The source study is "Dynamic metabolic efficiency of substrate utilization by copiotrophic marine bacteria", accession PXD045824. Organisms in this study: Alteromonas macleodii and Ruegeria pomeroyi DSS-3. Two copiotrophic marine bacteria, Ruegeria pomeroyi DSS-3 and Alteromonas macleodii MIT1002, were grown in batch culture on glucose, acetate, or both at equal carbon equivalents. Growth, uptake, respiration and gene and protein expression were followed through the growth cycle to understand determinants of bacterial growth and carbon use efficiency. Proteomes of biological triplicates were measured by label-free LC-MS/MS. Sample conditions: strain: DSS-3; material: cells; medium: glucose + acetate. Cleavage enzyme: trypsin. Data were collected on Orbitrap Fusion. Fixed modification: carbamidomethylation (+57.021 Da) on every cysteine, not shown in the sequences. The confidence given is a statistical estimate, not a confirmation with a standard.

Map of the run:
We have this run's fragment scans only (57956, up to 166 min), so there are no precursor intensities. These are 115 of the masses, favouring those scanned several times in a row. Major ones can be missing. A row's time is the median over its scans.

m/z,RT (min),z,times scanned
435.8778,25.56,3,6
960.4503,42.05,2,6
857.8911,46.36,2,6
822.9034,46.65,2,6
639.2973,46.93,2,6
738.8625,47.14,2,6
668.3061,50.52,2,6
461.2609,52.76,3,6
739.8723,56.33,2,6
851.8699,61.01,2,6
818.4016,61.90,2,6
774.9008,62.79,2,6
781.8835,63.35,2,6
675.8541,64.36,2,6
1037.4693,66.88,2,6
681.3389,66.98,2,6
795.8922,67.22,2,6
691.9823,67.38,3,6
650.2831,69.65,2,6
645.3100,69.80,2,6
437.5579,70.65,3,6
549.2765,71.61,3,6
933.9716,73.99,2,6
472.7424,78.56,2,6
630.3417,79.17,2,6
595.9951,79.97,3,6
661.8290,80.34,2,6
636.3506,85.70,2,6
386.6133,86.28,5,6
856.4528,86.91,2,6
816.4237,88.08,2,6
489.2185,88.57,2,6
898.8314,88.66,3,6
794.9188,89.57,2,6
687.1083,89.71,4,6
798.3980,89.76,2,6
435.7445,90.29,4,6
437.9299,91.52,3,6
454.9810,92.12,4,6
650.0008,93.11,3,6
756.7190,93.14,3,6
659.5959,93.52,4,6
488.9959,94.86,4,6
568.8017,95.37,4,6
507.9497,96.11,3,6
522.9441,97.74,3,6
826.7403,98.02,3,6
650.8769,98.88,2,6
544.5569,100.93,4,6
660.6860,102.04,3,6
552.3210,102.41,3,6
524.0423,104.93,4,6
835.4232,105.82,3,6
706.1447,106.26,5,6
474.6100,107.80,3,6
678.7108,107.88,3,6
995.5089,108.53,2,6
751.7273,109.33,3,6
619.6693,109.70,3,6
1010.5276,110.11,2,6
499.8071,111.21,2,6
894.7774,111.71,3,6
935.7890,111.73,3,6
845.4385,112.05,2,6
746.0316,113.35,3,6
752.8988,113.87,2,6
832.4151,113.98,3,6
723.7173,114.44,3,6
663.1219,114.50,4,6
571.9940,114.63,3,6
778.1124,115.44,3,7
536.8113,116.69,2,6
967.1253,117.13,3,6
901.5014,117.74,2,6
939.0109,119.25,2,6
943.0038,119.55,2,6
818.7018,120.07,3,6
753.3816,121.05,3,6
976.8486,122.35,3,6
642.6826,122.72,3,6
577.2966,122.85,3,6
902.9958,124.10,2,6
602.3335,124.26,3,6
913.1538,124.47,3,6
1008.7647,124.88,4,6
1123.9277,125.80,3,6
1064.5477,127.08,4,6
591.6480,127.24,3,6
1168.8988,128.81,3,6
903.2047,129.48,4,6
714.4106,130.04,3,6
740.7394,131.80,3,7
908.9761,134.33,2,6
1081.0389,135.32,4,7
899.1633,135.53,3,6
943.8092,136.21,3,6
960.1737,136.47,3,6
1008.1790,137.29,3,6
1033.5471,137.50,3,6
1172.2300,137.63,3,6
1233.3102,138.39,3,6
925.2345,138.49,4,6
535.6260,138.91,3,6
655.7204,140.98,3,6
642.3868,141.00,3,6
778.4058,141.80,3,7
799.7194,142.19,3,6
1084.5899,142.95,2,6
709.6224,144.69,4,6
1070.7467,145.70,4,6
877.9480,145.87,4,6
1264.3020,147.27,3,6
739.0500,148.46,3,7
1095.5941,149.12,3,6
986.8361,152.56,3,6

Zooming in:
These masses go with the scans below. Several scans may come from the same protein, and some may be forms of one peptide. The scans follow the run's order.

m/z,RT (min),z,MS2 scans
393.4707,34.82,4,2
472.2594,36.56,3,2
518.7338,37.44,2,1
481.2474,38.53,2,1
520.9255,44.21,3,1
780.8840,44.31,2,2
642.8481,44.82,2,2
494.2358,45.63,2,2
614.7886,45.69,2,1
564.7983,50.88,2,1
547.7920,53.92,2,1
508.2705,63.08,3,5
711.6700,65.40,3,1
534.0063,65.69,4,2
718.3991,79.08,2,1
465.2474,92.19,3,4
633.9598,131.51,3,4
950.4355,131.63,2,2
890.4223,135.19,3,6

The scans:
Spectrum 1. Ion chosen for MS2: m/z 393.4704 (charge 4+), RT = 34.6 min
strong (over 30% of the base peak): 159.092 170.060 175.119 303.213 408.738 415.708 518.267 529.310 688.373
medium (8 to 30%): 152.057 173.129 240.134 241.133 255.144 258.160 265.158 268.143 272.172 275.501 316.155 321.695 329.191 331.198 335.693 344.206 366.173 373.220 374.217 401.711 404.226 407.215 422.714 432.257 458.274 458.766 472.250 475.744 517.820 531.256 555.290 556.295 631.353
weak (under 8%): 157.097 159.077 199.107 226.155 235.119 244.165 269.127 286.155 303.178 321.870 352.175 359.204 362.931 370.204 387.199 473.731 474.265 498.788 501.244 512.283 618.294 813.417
Putative peptide: HKPHAVCIVPEKR [near certain, 99%]
Source protein: Pyridoxine 5'-phosphate synthase (pdxJ, Q3V7J3)
Fragment matches: 529.310: y4, 415.708: b7++, 175.119: y1, 303.213: y2, 472.250: b8++, 335.693: b6++, 265.158: y4++, 432.257: y3, 512.283: y4-NH3, 359.204: y12++++, 286.155: b5++

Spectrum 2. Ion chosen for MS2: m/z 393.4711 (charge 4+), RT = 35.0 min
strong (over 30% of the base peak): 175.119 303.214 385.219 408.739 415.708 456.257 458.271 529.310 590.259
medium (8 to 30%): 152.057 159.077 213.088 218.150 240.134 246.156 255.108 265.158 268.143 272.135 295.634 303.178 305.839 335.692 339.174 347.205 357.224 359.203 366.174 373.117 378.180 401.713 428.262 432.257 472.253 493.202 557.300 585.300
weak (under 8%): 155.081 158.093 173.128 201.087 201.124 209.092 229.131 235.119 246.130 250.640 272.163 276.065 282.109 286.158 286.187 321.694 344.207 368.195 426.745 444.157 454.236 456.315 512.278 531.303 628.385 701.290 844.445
The same precursor as scan 1 and at about the same time. Shared peaks include that scan's b6++, b7++, b8++, y1, y2, y3, y4 and y4++.
Putative peptide: HKPHAVCIVPEKR [near certain, 99%]
Source protein: Pyridoxine 5'-phosphate synthase (pdxJ, Q3V7J3)
Fragment matches: 529.310: y4, 415.708: b7++, 175.119: y1, 303.214: y2, 472.253: b8++, 335.692: b6++, 265.158: y4++, 432.257: y3, 512.278: y4-NH3, 158.093: y1-NH3, 286.158: b5++, 250.640: b4++, 286.187: y2-NH3
Further peaks fit a co-eluting peptide: DRLAEPDCAK [z=3] - 218.150: y2, 272.135: b2, 378.180: y3, 385.219: b3, 456.257: b4, 585.300: b5, 590.259: y5

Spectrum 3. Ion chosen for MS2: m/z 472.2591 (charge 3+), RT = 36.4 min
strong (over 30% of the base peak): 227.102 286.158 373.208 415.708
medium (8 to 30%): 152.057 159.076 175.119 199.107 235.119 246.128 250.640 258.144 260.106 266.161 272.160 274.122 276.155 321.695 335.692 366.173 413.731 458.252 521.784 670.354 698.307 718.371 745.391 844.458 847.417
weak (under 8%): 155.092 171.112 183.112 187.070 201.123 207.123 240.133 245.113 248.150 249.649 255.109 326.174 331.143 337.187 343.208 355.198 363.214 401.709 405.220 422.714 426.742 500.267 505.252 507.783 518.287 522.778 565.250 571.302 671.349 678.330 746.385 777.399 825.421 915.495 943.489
Against scan 1, the neutral mass is about 156.10 Da lighter. The peaks in common include that scan's b5++, b6++ and b7++. Moved by the same mass: that scan's y3 to 276.155 (y2 here), y4 to 373.208 (y3 here).
Putative peptide: HKPHAVCIVPEK [near certain, 99%]
Source protein: Pyridoxine 5'-phosphate synthase (pdxJ, Q3V7J3)
Fragment matches: 373.208: y3, 415.708: b7++, 286.158: b5++, 227.102: internal PE, 335.692: b6++, 235.119: internal PH, 458.252: y8++, 250.640: b4++, 199.107: internal PE-CO, 745.391: y6, 521.784: b9++, 413.731: y7-H2O++, 258.144: y2-H2O, 274.122: internal CI, 246.128: internal CI-CO, 266.161: b2, 276.155: y2, 260.106: internal VC, 844.458: y7, 355.198: y3-H2O, 363.214: b3, 915.495: y8, 943.489: b8, 248.150: b2-H2O, 207.123: internal PH-CO, 500.267: b4, 331.143: internal AVC, 171.112: internal AV

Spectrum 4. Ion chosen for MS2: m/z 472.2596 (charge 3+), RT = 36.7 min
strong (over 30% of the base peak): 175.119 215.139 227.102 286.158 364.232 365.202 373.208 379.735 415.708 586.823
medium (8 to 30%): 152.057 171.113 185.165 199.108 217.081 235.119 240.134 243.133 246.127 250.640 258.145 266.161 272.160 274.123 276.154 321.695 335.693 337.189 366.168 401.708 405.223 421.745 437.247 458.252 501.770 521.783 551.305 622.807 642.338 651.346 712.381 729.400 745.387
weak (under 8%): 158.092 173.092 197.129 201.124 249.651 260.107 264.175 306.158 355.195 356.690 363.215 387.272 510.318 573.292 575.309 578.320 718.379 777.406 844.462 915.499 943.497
The same precursor as scan 3 and at about the same time. Shared peaks include scan 3's b8, b9++, y2, y3, y6, y7, y8 and y8++.
Putative peptide: HKPHAVCIVPEK [near certain, 99%]
Source protein: Pyridoxine 5'-phosphate synthase (pdxJ, Q3V7J3)
Fragment matches: 373.208: y3, 415.708: b7++, 286.158: b5++, 458.252: y8++, 250.640: b4++, 335.693: b6++, 521.783: b9++, 258.145: y2-H2O, 745.387: y6, 276.154: y2, 266.161: b2, 405.223: internal PHAV, 355.195: y3-H2O, 363.215: b3, 306.158: internal PHA, 575.309: y10++, 943.497: b8, 915.499: y8, 844.462: y7

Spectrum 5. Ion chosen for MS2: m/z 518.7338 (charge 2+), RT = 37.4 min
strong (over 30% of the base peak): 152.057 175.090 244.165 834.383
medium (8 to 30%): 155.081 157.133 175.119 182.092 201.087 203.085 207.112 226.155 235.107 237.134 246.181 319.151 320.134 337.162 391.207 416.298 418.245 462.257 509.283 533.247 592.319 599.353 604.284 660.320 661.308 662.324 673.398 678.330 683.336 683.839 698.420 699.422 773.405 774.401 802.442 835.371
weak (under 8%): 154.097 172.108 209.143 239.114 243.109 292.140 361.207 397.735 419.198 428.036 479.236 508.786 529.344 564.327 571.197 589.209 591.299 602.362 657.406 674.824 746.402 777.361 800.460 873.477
Putative peptide: AMGDAETDVK [near certain, 99%]
Source protein: 2-oxoglutarate dehydrogenase E1 component (sucA, Q5LXC7)
Fragment matches: 175.090: a2, 834.383: y8, 246.181: y2, 203.085: b2, 462.257: y4, 361.207: y3, 777.361: y7, 591.299: y5
Further peaks fit a co-eluting peptide: YAEAADKLR [z=2] - 175.119: y1, 235.107: b2, 416.298: y3, 602.362: y5, 673.398: y6, 802.442: y7, 873.477: y8

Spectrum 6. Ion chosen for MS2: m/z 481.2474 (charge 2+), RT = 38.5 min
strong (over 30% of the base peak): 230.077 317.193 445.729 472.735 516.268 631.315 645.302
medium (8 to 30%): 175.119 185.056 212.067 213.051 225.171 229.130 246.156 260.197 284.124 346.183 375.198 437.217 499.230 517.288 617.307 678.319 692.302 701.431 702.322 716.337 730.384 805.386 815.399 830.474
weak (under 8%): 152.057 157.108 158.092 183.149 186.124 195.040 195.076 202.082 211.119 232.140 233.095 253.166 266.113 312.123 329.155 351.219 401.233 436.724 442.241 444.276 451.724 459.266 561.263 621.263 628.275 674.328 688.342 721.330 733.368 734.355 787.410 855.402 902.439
Putative peptide: RLMDEARA [near certain, 99%]
Source protein: Pyridoxine 5'-phosphate synthase (pdxJ, Q3V7J3)
Fragment matches: 317.193: y3, 645.302: b5, 472.735: prec-NH3++, 246.156: y2, 716.337: b6, 805.386: y7, 499.230: b4-NH3, 229.130: y2-NH3, 692.302: y6, 617.307: a5, 628.275: b5-NH3, 436.724: b7++, 401.233: b3, 561.263: y5, 253.166: b2-NH3, 688.342: a6
Further peaks fit a co-eluting peptide: DNVDGIGNR [z=2] - 175.119: y1, 230.077: b2, 346.183: y3, 459.266: y4, 631.315: y6, 730.384: y7

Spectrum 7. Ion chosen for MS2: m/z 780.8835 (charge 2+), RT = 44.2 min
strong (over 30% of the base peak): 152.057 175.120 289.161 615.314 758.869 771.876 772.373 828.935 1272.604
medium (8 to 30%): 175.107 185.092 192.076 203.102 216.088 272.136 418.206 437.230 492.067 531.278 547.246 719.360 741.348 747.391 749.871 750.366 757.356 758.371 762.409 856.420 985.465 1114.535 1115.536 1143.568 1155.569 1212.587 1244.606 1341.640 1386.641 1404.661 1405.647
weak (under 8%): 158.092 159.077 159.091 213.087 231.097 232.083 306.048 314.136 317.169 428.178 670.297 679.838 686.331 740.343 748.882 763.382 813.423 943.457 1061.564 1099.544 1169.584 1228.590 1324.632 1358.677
Putative peptide: TTEGGLEVAREENR [near certain, 99%]
Source protein: Pyridoxine 5'-phosphate synthase (pdxJ, Q3V7J3)
Fragment matches: 289.161: y2, 615.314: y11++, 772.373: prec-NH3++, 175.120: y1, 1272.604: b12, 771.876: prec-H2O++, 757.356: y6-NH3, 437.230: y7++, 1212.587: y11-NH3, 547.246: y4, 185.092: b2-H2O, 856.420: y7-NH3, 418.206: y3, 985.465: y8-NH3, 203.102: b2, 272.136: y2-NH3, 1143.568: b11, 1386.641: b13, 1244.606: a12, 1341.640: y12-NH3, 175.107: a2, 1155.569: y10-NH3, 158.092: y1-NH3, 679.838: y12++, 670.297: b7-H2O, 314.136: b3-H2O, 686.331: y5-NH3, 1358.677: y12, 428.178: b5-H2O, 231.097: internal TE, 213.087: internal TE-H2O

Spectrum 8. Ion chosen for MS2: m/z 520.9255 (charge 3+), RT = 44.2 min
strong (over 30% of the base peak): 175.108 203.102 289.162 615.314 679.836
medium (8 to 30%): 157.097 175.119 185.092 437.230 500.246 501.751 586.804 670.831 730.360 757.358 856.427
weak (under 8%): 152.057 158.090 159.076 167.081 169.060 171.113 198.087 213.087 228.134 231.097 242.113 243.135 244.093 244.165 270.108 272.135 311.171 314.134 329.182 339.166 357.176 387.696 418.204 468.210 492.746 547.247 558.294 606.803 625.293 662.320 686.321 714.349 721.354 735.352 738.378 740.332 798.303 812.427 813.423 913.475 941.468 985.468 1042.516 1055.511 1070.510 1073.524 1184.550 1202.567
The same neutral mass as scan 7, in a different charge state and at about the same time. Recurring here: that scan's b2, y1, y2, y3, y4, y7++, y11++ and y12++.
Putative peptide: TTEGGLEVAREENR [near certain, 99%]
Source protein: Pyridoxine 5'-phosphate synthase (pdxJ, Q3V7J3)
Fragment matches: 679.836: y12++, 615.314: y11++, 175.108: a2, 203.102: b2, 289.162: y2, 185.092: b2-H2O, 670.831: y12-H2O++, 730.360: y13++, 437.230: y7++, 586.804: y10++, 757.358: y6-NH3, 501.751: y8++, 856.427: y7-NH3, 175.119: y1, 985.468: y8-NH3, 272.135: y2-NH3, 418.204: y3, 547.247: y4, 244.093: internal EN, 558.294: y9++, 606.803: y11-NH3++, 231.097: internal TE, 686.321: y5-NH3, 357.176: internal EGGL, 314.134: b3-H2O, 387.696: y6++, 213.087: internal TE-H2O, 228.134: internal GGL, 243.135: internal LE, 721.354: y13-H2O++, 492.746: y8-H2O++, 171.113: internal GL, 158.090: y1-NH3

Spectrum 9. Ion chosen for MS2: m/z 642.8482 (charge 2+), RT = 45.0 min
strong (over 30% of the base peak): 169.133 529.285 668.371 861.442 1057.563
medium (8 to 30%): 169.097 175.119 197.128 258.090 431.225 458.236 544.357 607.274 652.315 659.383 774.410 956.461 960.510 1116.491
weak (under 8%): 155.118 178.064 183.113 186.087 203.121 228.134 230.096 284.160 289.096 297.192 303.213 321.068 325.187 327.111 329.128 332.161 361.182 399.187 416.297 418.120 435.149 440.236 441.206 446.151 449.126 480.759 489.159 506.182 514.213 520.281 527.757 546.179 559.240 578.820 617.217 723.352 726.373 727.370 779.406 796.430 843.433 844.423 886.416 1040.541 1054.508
Putative peptide: AGVPVSDDQIKR [near certain, 99%]
Source protein: 2-oxoglutarate dehydrogenase E1 component (sucA, Q5LXC7)
Fragment matches: 529.285: y9++, 861.442: y7, 1057.563: y9, 169.133: internal VP-CO, 960.510: y8, 197.128: internal VP, 175.119: y1, 659.383: y5, 544.357: y4, 774.410: y6, 431.225: y7++, 520.281: y9-H2O++, 480.759: y8++, 228.134: b3, 399.187: internal PVSD, 284.160: internal PVS, 325.187: b4, 303.213: y2, 514.213: internal PVSDD, 844.423: y7-NH3, 1040.541: y9-NH3, 843.433: y7-H2O, 578.820: y10++, 416.297: y3, 446.151: internal SDDQ, 297.192: a4
Further peaks fit a co-eluting peptide: APCCQPLPGER [z=2] - 169.097: b2, 329.128: b3, 361.182: y3, 458.236: y4, 489.159: b4, 617.217: b5, 668.371: y6, 796.430: y7, 956.461: y8, 1116.491: y9

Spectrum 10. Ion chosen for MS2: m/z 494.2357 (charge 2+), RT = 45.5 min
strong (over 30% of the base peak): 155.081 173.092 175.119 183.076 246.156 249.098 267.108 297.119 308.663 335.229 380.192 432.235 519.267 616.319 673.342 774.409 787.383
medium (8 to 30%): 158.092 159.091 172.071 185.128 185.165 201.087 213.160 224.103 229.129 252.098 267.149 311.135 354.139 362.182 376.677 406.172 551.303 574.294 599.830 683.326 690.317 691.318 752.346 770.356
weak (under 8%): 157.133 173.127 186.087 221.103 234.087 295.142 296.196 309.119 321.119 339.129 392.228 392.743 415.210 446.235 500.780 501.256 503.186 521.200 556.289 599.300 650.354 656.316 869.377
Putative peptide: EANGPSWAR [near certain, 99%]
Source protein: 2-oxoglutarate dehydrogenase E1 component (sucA, Q5LXC7)
Fragment matches: 246.156: y2, 616.319: y5, 673.342: y6, 519.267: y4, 432.235: y3, 175.119: y1, 787.383: y7, 173.092: a2, 155.081: internal GP, 183.076: b2-H2O, 297.119: b3-H2O, 308.663: y5++, 770.356: y7-NH3, 354.139: b4-H2O, 201.087: b2, 159.091: Imm-W, 229.129: y2-NH3, 158.092: y1-NH3, 172.071: internal NG, 656.316: y6-NH3, 501.256: y4-H2O, 186.087: internal AN, 415.210: y3-NH3

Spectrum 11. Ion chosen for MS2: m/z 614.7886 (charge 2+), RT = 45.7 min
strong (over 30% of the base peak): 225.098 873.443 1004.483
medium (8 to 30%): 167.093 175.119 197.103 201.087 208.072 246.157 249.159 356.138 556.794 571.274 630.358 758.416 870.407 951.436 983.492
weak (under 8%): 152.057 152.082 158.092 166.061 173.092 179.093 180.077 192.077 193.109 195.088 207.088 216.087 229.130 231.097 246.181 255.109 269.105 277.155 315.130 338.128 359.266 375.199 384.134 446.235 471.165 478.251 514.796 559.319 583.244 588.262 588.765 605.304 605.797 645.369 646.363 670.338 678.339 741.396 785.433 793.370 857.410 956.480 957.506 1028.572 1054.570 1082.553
Putative peptide: SHMDQALAEAR [near certain, 99%]
Source protein: tRNA-specific adenosine deaminase (tadA, Q5LP67)
Fragment matches: 225.098: b2, 1004.483: y9, 873.443: y8, 246.157: y2, 758.416: y7, 356.138: b3, 175.119: y1, 197.103: a2, 630.358: y6, 571.274: y10++, 201.087: internal AE, 471.165: b4, 446.235: y4, 559.319: y5, 741.396: y7-NH3, 173.092: internal AE-CO, 207.088: b2-H2O, 338.128: b3-H2O, 158.092: y1-NH3, 269.105: internal HM, 315.130: internal DQA, 384.134: internal HMD, 375.199: y3, 229.130: y2-NH3

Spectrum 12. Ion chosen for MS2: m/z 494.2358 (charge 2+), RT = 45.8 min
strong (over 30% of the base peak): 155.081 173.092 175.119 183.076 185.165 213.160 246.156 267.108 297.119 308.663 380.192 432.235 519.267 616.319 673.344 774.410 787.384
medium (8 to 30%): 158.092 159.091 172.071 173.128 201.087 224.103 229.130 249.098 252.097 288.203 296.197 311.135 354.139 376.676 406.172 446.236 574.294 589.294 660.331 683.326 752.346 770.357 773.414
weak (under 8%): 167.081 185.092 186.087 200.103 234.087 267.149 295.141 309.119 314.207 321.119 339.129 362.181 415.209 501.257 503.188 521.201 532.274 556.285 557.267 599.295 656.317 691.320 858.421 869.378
The same precursor as scan 10 and at about the same time. Recurring here: that scan's y1, y2, y3, y4, y5, y5++, y6 and y7.
Putative peptide: EANGPSWAR [near certain, 99%]
Source protein: 2-oxoglutarate dehydrogenase E1 component (sucA, Q5LXC7)
Fragment matches: 246.156: y2, 673.344: y6, 616.319: y5, 432.235: y3, 519.267: y4, 175.119: y1, 787.384: y7, 155.081: internal GP, 173.092: a2, 183.076: b2-H2O, 297.119: b3-H2O, 308.663: y5++, 770.357: y7-NH3, 354.139: b4-H2O, 201.087: b2, 159.091: Imm-W, 229.130: y2-NH3, 158.092: y1-NH3, 172.071: internal NG, 599.295: y5-NH3, 656.317: y6-NH3, 415.209: y3-NH3, 186.087: internal AN, 185.092: internal PS, 501.257: y4-H2O, 858.421: y8, 167.081: internal PS-H2O
Further peaks fit a co-eluting peptide: IVIAGPSGSGK [z=2] - 213.160: b2, 532.274: y6, 589.294: y7, 660.331: y8, 773.414: y9

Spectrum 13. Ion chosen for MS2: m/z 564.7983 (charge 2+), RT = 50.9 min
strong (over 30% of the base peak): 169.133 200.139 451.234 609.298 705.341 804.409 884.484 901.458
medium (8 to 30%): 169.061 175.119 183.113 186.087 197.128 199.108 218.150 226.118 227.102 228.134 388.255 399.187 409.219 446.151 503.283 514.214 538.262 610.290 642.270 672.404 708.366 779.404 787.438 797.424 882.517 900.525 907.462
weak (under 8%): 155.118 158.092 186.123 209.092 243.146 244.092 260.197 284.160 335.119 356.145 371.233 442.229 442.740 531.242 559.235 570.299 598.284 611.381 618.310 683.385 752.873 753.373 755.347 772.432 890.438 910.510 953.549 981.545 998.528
Compared with scan 9, the neutral mass is about 156.10 Da lighter. The peaks in common include that scan's b3. Shifted by that mass: scan 9's y3 to 260.197 (y2 here), y4 to 388.255 (y3 here), y5 to 503.283 (y4 here), y6 to 618.310 (y5 here), y7 to 705.341 (y6 here).
Putative peptide: AGVPVSDDQIK [near certain, 99%]
Source protein: 2-oxoglutarate dehydrogenase E1 component (sucA, Q5LXC7)
Fragment matches: 705.341: y6, 451.234: y8++, 901.458: y8, 200.139: a3, 804.409: y7, 228.134: b3, 446.151: internal SDDQ, 503.283: y4, 642.270: internal PVSDDQ, 514.214: internal PVSDD, 399.187: internal PVSD, 388.255: y3, 442.229: y8-H2O++, 618.310: y5, 260.197: y2, 371.233: y3-NH3, 284.160: internal PVS
Further peaks fit a co-eluting peptide: ANPEEGGKQAVAEAYR [z=3] - 175.119: y1, 186.087: b2, 409.219: y3, 538.262: y4, 609.298: y5, 708.366: y6, 779.404: y7, 907.462: y8

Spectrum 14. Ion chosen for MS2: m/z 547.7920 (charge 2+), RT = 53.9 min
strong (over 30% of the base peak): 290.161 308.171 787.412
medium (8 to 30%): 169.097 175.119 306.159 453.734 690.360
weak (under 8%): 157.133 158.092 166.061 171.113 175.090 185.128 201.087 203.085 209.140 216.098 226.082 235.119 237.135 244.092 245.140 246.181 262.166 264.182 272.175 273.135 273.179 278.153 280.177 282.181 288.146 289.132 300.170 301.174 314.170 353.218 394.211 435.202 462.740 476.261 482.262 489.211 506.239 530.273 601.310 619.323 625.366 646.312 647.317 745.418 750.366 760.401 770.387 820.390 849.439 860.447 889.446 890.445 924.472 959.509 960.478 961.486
Putative peptide: GLHPAIAEMR [near certain, 99%]
Source protein: Pyridoxine 5'-phosphate synthase (pdxJ, Q3V7J3)
Fragment matches: 787.412: y7, 290.161: b3-H2O, 308.171: b3, 306.159: y2, 175.119: y1, 690.360: y6, 453.734: y8-H2O++, 169.097: internal PA, 619.323: y5, 235.119: internal HP, 506.239: y4, 394.211: y7++, 282.181: internal PAI, 462.740: y8++, 770.387: y7-NH3, 482.262: internal PAIAE, 289.132: y2-NH3, 353.218: internal PAIA, 158.092: y1-NH3, 280.177: a3, 924.472: y8, 489.211: y4-NH3, 201.087: internal AE, 476.261: b5, 185.128: internal AI, 601.310: y5-H2O, 435.202: y3, 171.113: b2, 157.133: internal AI-CO, 314.170: internal IAE

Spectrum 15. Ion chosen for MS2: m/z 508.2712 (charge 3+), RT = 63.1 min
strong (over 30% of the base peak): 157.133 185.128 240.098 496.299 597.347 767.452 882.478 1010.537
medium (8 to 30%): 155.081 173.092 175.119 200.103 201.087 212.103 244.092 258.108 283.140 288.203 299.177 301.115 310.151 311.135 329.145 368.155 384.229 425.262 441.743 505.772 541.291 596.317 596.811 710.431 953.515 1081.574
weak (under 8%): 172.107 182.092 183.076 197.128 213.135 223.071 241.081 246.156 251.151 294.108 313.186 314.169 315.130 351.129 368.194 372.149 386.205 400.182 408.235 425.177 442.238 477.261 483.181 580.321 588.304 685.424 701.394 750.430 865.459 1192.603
Putative peptide: IAEQAGADGITAHLR [likely, 65%]; alternatively LAEQAGADGITAHLR [long shot, 35%]
These differ only by I and L, which have the same mass.
Source protein: Pyridoxine 5'-phosphate synthase (pdxJ, Q3V7J3)
Fragment matches (top candidate): 597.347: y5, 767.452: y7, 185.128: b2, 157.133: a2, 240.098: internal EQ-H2O, 1010.537: y10, 882.478: y8, 496.299: y4, 425.262: y3, 1081.574: y11, 175.119: y1, 311.135: internal AEQ-H2O, 201.087: internal AE, 329.145: internal AEQ, 288.203: y2, 258.108: internal EQ, 200.103: internal QA, 173.092: internal TA, 710.431: y6, 244.092: internal GAD, 596.811: y12-NH3++, 596.317: y12-H2O++, 155.081: internal TA-H2O, 953.515: y9, 299.177: y5++, 505.772: y10++, 441.743: y8++, 301.115: internal GADG, 384.229: y7++, 310.151: internal TAH, 541.291: y11++, 408.235: y3-NH3, 314.169: b3, 580.321: y5-NH3, 315.130: internal AGAD, 213.135: y3++, 172.107: internal QA-CO, 400.182: internal AEQA, 477.261: y9++, 183.076: internal AE-H2O, 251.151: internal HL, 750.430: y7-NH3, 1192.603: y12-NH3, 865.459: y8-NH3

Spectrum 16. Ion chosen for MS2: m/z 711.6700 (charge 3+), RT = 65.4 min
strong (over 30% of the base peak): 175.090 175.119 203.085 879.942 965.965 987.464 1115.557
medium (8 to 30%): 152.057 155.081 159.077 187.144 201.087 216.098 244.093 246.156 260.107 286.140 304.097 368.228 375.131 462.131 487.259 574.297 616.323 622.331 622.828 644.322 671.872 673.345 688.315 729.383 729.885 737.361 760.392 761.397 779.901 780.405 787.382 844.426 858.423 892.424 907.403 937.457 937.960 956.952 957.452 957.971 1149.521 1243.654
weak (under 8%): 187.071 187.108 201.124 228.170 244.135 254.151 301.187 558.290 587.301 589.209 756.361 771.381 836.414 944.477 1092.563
Against scan 12, this peptide measures about 1145.53 Da heavier. Shared peaks include scan 12's y1, y2, y5, y6, y7 and y8.
Putative peptide: AMGDAETDVKKEANGPSWAR [near certain, 99%]
Source protein: 2-oxoglutarate dehydrogenase E1 component (sucA, Q5LXC7)
Fragment matches: 175.090: a2, 965.965: y18++, 1115.557: y10, 987.464: y9, 175.119: y1, 203.085: b2, 879.942: y16++, 858.423: y8, 673.345: y6, 780.405: y14++ isotope, 779.901: y14++, 844.426: y15++, 957.452: y18-NH3++, 1243.654: y11, 201.087: internal AE, 616.323: y5, 622.828: y11++ isotope, 787.382: y7, 622.331: y11++, 671.872: y12++, 375.131: b4, 937.960: y17++ isotope, 956.952: y18-H2O++, 304.097: internal MGD, 260.107: b3, 729.885: y13++ isotope, 729.383: y13++, 244.093: internal GDA, 155.081: internal GP, 937.457: y17++, 246.156: y2, 159.077: internal DA-CO, 771.381: y14-NH3++, 558.290: y10++, 228.170: internal VK, 187.071: internal DA

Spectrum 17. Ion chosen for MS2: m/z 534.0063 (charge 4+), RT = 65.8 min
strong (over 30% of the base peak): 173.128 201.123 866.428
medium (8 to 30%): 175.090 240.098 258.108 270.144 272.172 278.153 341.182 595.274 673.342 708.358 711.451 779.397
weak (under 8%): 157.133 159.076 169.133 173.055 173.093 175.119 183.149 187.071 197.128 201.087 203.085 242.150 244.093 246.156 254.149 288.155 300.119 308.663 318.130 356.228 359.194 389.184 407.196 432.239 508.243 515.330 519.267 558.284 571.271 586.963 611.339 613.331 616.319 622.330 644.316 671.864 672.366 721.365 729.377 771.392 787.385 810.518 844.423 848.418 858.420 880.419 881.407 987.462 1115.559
The same neutral mass as scan 16, at another charge and at about the same time. Recurring here: scan 16's y8, y9, y10, y10++, y11++, y12++, y13++ and y15++.
Putative peptide: AMGDAETDVKKEANGPSWAR [near certain, 99%]
Source protein: 2-oxoglutarate dehydrogenase E1 component (sucA, Q5LXC7)
Fragment matches: 175.090: a2, 673.342: y6, 987.462: y9, 175.119: y1, 616.319: y5, 244.093: internal GDA, 858.420: y8, 1115.559: y10, 787.385: y7, 519.267: y4, 203.085: b2, 622.330: y11++, 644.316: y18+++, 671.864: y12++, 558.284: y10++, 308.663: y5++, 613.331: y11-H2O++, 246.156: y2, 844.423: y15++, 729.377: y13++, 432.239: y3, 771.392: y14-NH3++, 586.963: y16+++
Further peaks fit a co-eluting peptide: SLSALSTEMK [z=2] - 201.123: b2, 278.153: y2, 288.155: b3, 359.194: b4, 407.196: y3, 508.243: y4, 595.274: y5, 708.358: y6, 779.397: y7, 866.428: y8

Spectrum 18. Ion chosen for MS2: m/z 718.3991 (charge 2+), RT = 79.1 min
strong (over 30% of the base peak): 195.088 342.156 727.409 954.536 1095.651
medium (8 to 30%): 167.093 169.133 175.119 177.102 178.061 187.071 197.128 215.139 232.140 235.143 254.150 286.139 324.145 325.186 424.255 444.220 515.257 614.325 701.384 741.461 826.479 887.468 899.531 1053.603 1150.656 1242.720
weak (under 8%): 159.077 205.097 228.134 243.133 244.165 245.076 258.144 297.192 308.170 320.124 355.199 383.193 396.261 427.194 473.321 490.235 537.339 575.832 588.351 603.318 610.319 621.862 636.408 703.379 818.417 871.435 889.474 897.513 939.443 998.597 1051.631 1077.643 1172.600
Putative peptide: GEVPVGAVIVAPDGR [near certain, 99%]
Source protein: tRNA-specific adenosine deaminase (tadA, Q5LP67)
Fragment matches: 954.536: y10, 727.409: y7, 232.140: y2, 1150.656: y12, 614.325: y6, 325.186: internal PVGA, 826.479: y8, 515.257: y5, 424.255: internal PVGAV, 187.071: b2, 254.150: internal PVG, 444.220: y4, 175.119: y1, 1053.603: y11, 286.139: b3, 897.513: y9, 537.339: internal PVGAVI, 575.832: y12++, 159.077: a2, 427.194: y4-NH3, 383.193: b4, 355.199: y7-H2O++, 228.134: internal VGA, 610.319: b7, 258.144: a3
Further peaks fit a co-eluting peptide: YVDGLGQVISNGGR [z=2] - 490.235: y5, 603.318: y6, 887.468: y9, 1172.600: y12

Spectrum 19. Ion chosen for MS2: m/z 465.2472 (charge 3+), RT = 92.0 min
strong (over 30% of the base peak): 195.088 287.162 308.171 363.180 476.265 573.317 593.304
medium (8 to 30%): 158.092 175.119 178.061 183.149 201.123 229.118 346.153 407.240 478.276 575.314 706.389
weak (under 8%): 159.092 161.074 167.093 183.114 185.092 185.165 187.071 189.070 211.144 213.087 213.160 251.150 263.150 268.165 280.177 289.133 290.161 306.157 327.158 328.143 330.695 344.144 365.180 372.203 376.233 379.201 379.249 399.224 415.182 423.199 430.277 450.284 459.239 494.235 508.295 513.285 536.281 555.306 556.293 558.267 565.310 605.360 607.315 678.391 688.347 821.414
Putative peptide: GHLVADLDPLGMR [near certain, 99%]
Source protein: 2-oxoglutarate dehydrogenase E1 component (sucA, Q5LXC7)
Fragment matches: 573.317: y5, 308.171: b3, 363.180: y3, 195.088: b2, 476.265: y4, 593.304: b6, 287.162: y5++, 183.149: internal PL-CO, 175.119: y1, 407.240: b4, 478.276: b5, 229.118: internal DL, 706.389: b7, 201.123: internal DL-CO, 346.153: y3-NH3, 158.092: y1-NH3, 556.293: y5-NH3, 167.093: a2, 821.414: b8, 268.165: internal PLG, 211.144: internal PL, 290.161: b3-H2O, 688.347: y6, 459.239: prec-H2O+++, 678.391: a7, 185.092: internal DP-CO, 399.224: internal LVAD, 306.157: y2, 213.160: internal LV, 187.071: internal AD, 289.133: y2-NH3, 161.074: internal GM-CO, 185.165: internal LV-CO, 280.177: a3, 251.150: internal HL, 189.070: internal GM, 450.284: a5, 415.182: internal ADLD, 565.310: a6, 213.087: internal DP, 344.144: internal DLD

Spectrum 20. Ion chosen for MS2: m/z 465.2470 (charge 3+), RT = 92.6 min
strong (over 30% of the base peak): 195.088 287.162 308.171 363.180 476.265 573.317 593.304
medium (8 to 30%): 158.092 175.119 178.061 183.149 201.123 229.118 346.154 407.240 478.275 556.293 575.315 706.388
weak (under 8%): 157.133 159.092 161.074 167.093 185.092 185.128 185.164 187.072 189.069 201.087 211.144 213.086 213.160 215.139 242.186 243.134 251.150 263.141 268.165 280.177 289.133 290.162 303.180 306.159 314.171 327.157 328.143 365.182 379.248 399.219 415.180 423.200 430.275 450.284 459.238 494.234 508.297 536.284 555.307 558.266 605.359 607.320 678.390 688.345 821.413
The same precursor as scan 19. Recurring here: that scan's b8, y1, y2, y3, y4, y5, y5++ and y6.
Putative peptide: GHLVADLDPLGMR [near certain, 99%]
Source protein: 2-oxoglutarate dehydrogenase E1 component (sucA, Q5LXC7)
Fragment matches: 573.317: y5, 308.171: b3, 195.088: b2, 363.180: y3, 476.265: y4, 593.304: b6, 287.162: y5++, 175.119: y1, 183.149: internal PL-CO, 407.240: b4, 478.275: b5, 229.118: internal DL, 201.123: internal DL-CO, 706.388: b7, 556.293: y5-NH3, 346.154: y3-NH3, 158.092: y1-NH3, 821.413: b8, 167.093: a2, 268.165: internal PLG, 290.162: b3-H2O, 211.144: internal PL, 688.345: y6, 185.092: internal DP-CO, 459.238: prec-H2O+++, 251.150: internal HL, 213.160: internal LV, 306.159: y2, 161.074: internal GM-CO, 187.072: internal AD, 678.390: a7, 189.069: internal GM, 289.133: y2-NH3, 185.164: internal LV-CO, 280.177: a3, 415.180: internal ADLD, 450.284: a5, 213.086: internal DP

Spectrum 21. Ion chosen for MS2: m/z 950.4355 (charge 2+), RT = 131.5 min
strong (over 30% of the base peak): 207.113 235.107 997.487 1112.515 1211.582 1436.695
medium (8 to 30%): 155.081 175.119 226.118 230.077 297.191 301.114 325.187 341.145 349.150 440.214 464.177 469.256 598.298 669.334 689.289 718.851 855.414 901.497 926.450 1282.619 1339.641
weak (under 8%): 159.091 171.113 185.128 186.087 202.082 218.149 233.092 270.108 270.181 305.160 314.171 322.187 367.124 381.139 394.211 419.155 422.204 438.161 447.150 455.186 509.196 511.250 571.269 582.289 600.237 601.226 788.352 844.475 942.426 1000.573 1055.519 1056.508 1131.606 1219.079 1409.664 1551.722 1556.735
Putative peptide: YANDPGAVDAAWAEFFR [near certain, 99%]
Source protein: 2-oxoglutarate dehydrogenase E1 component (sucA, Q5LXC7)
Fragment matches: 1436.695: y13, 1112.515: y9, 207.113: a2, 997.487: y8, 235.107: b2, 1211.582: y10, 855.414: y6, 1339.641: y12, 226.118: internal PGA, 464.177: b4, 926.450: y7, 669.334: y5, 718.851: y13++, 469.256: y3, 1282.619: y11, 440.214: internal PGAVD, 325.187: internal PGAV, 349.150: b3, 301.114: internal AND, 175.119: y1, 230.077: internal ND, 155.081: internal PG, 598.298: y4, 689.289: b7, 341.145: internal DPGA, 447.150: b4-NH3, 322.187: y2, 1551.722: y14, 270.108: internal DPG, 601.226: b6-NH3, 788.352: b8, 600.237: b6-H2O, 186.087: internal AN, 159.091: Imm-W, 202.082: internal ND-CO, 511.250: internal PGAVDA, 305.160: y2-NH3
Further peaks fit a co-eluting peptide: AVVAGEYDHLPEGAFYMVGGIDEVIAK [z=3] - 171.113: b2, 218.149: y2, 270.181: b3, 844.475: y8, 901.497: y9, 942.426: b9, 1000.573: y10, 1055.519: b10, 1131.606: y11, 1409.664: b14, 1556.735: b15

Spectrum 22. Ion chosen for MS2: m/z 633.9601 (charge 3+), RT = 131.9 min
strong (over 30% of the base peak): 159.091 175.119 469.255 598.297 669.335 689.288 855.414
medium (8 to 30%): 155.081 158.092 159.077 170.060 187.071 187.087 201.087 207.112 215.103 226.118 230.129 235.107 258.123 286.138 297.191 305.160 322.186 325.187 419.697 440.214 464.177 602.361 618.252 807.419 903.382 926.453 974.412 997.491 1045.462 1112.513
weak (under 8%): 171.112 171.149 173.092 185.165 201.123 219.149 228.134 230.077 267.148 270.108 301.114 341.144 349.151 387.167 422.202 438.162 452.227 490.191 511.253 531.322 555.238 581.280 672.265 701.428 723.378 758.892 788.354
The same neutral mass as scan 21, in a different charge state and at about the same time. Recurring here: scan 21's y2, y3, y4, y5, y6, y7, y8 and y9.
Putative peptide: YANDPGAVDAAWAEFFR [near certain, 99%]
Source protein: 2-oxoglutarate dehydrogenase E1 component (sucA, Q5LXC7)
Fragment matches: 159.091: Imm-W, 669.335: y5, 855.414: y6, 598.297: y4, 689.288: b7, 469.255: y3, 175.119: y1, 440.214: internal PGAVD, 926.453: y7, 1112.513: y9, 226.118: internal PGA, 215.103: internal VD, 207.112: a2, 903.382: b9, 464.177: b4, 305.160: y2-NH3, 997.491: y8, 235.107: b2, 322.186: y2, 325.187: internal PGAV, 155.081: internal PG, 419.697: y6-NH3++, 1045.462: b11, 201.087: internal AE, 618.252: b6, 258.123: internal AW, 187.071: internal DA, 286.138: internal AVD, 974.412: b10, 159.077: internal DA-CO, 158.092: y1-NH3, 230.129: internal AW-CO, 788.354: b8, 341.144: internal DPGA, 452.227: y3-NH3, 270.108: internal DPG, 672.265: b7-NH3, 171.112: internal AV, 387.167: internal WAE, 349.151: b3, 230.077: internal ND, 511.253: internal PGAVDA, 173.092: internal AE-CO, 301.114: internal AND, 228.134: internal GAV

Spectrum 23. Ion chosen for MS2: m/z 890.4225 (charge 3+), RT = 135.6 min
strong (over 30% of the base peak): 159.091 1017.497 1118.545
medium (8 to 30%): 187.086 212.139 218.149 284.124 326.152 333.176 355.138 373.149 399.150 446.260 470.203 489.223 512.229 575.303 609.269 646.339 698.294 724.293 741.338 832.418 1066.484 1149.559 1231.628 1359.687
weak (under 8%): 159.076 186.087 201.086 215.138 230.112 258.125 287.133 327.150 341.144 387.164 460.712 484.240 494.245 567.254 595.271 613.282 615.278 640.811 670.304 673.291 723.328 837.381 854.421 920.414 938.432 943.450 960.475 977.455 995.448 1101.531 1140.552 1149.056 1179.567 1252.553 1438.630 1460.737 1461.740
Putative peptide: ADWPPMPADDLTGALTGQWAEIDAK [near certain, 99%]
Source protein: 2-oxoglutarate dehydrogenase E1 component (sucA, Q5LXC7)
Fragment matches: 159.091: Imm-W, 1017.497: y9, 1118.545: y10, 832.418: y7, 218.149: y2, 333.176: y3, 646.339: y6, 446.260: y4, 326.152: internal PPM, 575.303: y5, 399.150: internal PADD, 470.203: b4, 373.149: b3, 512.229: internal WPPM, 698.294: b6, 1231.628: y11, 1149.559: y22++ isotope, 284.124: internal PAD, 1359.687: y13, 609.269: internal PPMPAD, 355.138: b3-H2O, 159.076: a2, 387.164: internal WAE, 287.133: internal TGQ, 1149.056: y22++, 960.475: y8, 1438.630: b14, 670.304: a6, 215.138: internal LT, 1461.740: y14 isotope, 1460.737: y14, 1140.552: y22-NH3++, 186.087: internal GQ, 613.282: internal PADDLT, 943.450: y8-NH3, 494.245: internal PPMPA, 230.112: internal TGA, 201.086: internal AE, 258.125: internal WA, 567.254: b5

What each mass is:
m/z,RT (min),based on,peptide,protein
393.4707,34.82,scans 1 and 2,HKPHAVCIVPEKR,pdxJ
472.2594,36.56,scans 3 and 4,HKPHAVCIVPEK,pdxJ
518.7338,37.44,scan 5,AMGDAETDVK,sucA
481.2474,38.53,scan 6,RLMDEARA,pdxJ
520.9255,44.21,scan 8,TTEGGLEVAREENR,pdxJ
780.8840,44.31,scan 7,TTEGGLEVAREENR,pdxJ
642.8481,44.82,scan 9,AGVPVSDDQIKR,sucA
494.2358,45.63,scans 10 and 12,EANGPSWAR,sucA
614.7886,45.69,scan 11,SHMDQALAEAR,tadA
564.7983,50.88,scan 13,AGVPVSDDQIK,sucA
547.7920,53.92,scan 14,GLHPAIAEMR,pdxJ
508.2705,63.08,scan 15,IAEQAGADGITAHLR (I or L uncertain),pdxJ
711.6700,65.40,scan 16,AMGDAETDVKKEANGPSWAR,sucA
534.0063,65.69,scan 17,AMGDAETDVKKEANGPSWAR,sucA
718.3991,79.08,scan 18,GEVPVGAVIVAPDGR,tadA
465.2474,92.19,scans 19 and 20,GHLVADLDPLGMR,sucA
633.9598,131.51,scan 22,YANDPGAVDAAWAEFFR,sucA
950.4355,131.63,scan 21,YANDPGAVDAAWAEFFR,sucA
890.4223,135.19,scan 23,ADWPPMPADDLTGALTGQWAEIDAK,sucA

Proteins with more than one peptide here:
- Scans 1, 2, 3, 4, 6, 7, 8, 14 and 15: 6 peptides of Pyridoxine 5'-phosphate synthase (pdxJ, Q3V7J3). These scans cover residues 35-49, 88-100, 104-117 and 231-248 of its 248 residues.
- Scans 5, 9, 10, 12, 13, 16, 17, 19, 20, 21, 22 and 23: 8 peptides of 2-oxoglutarate dehydrogenase E1 component (sucA, Q5LXC7). These scans cover residues 31-92, 105-116 and 135-147 of its 985 residues.
- Scans 11 and 18: 2 peptides of tRNA-specific adenosine deaminase (tadA, Q5LP67). These scans cover residues 5-15 and 21-35 of its 159 residues.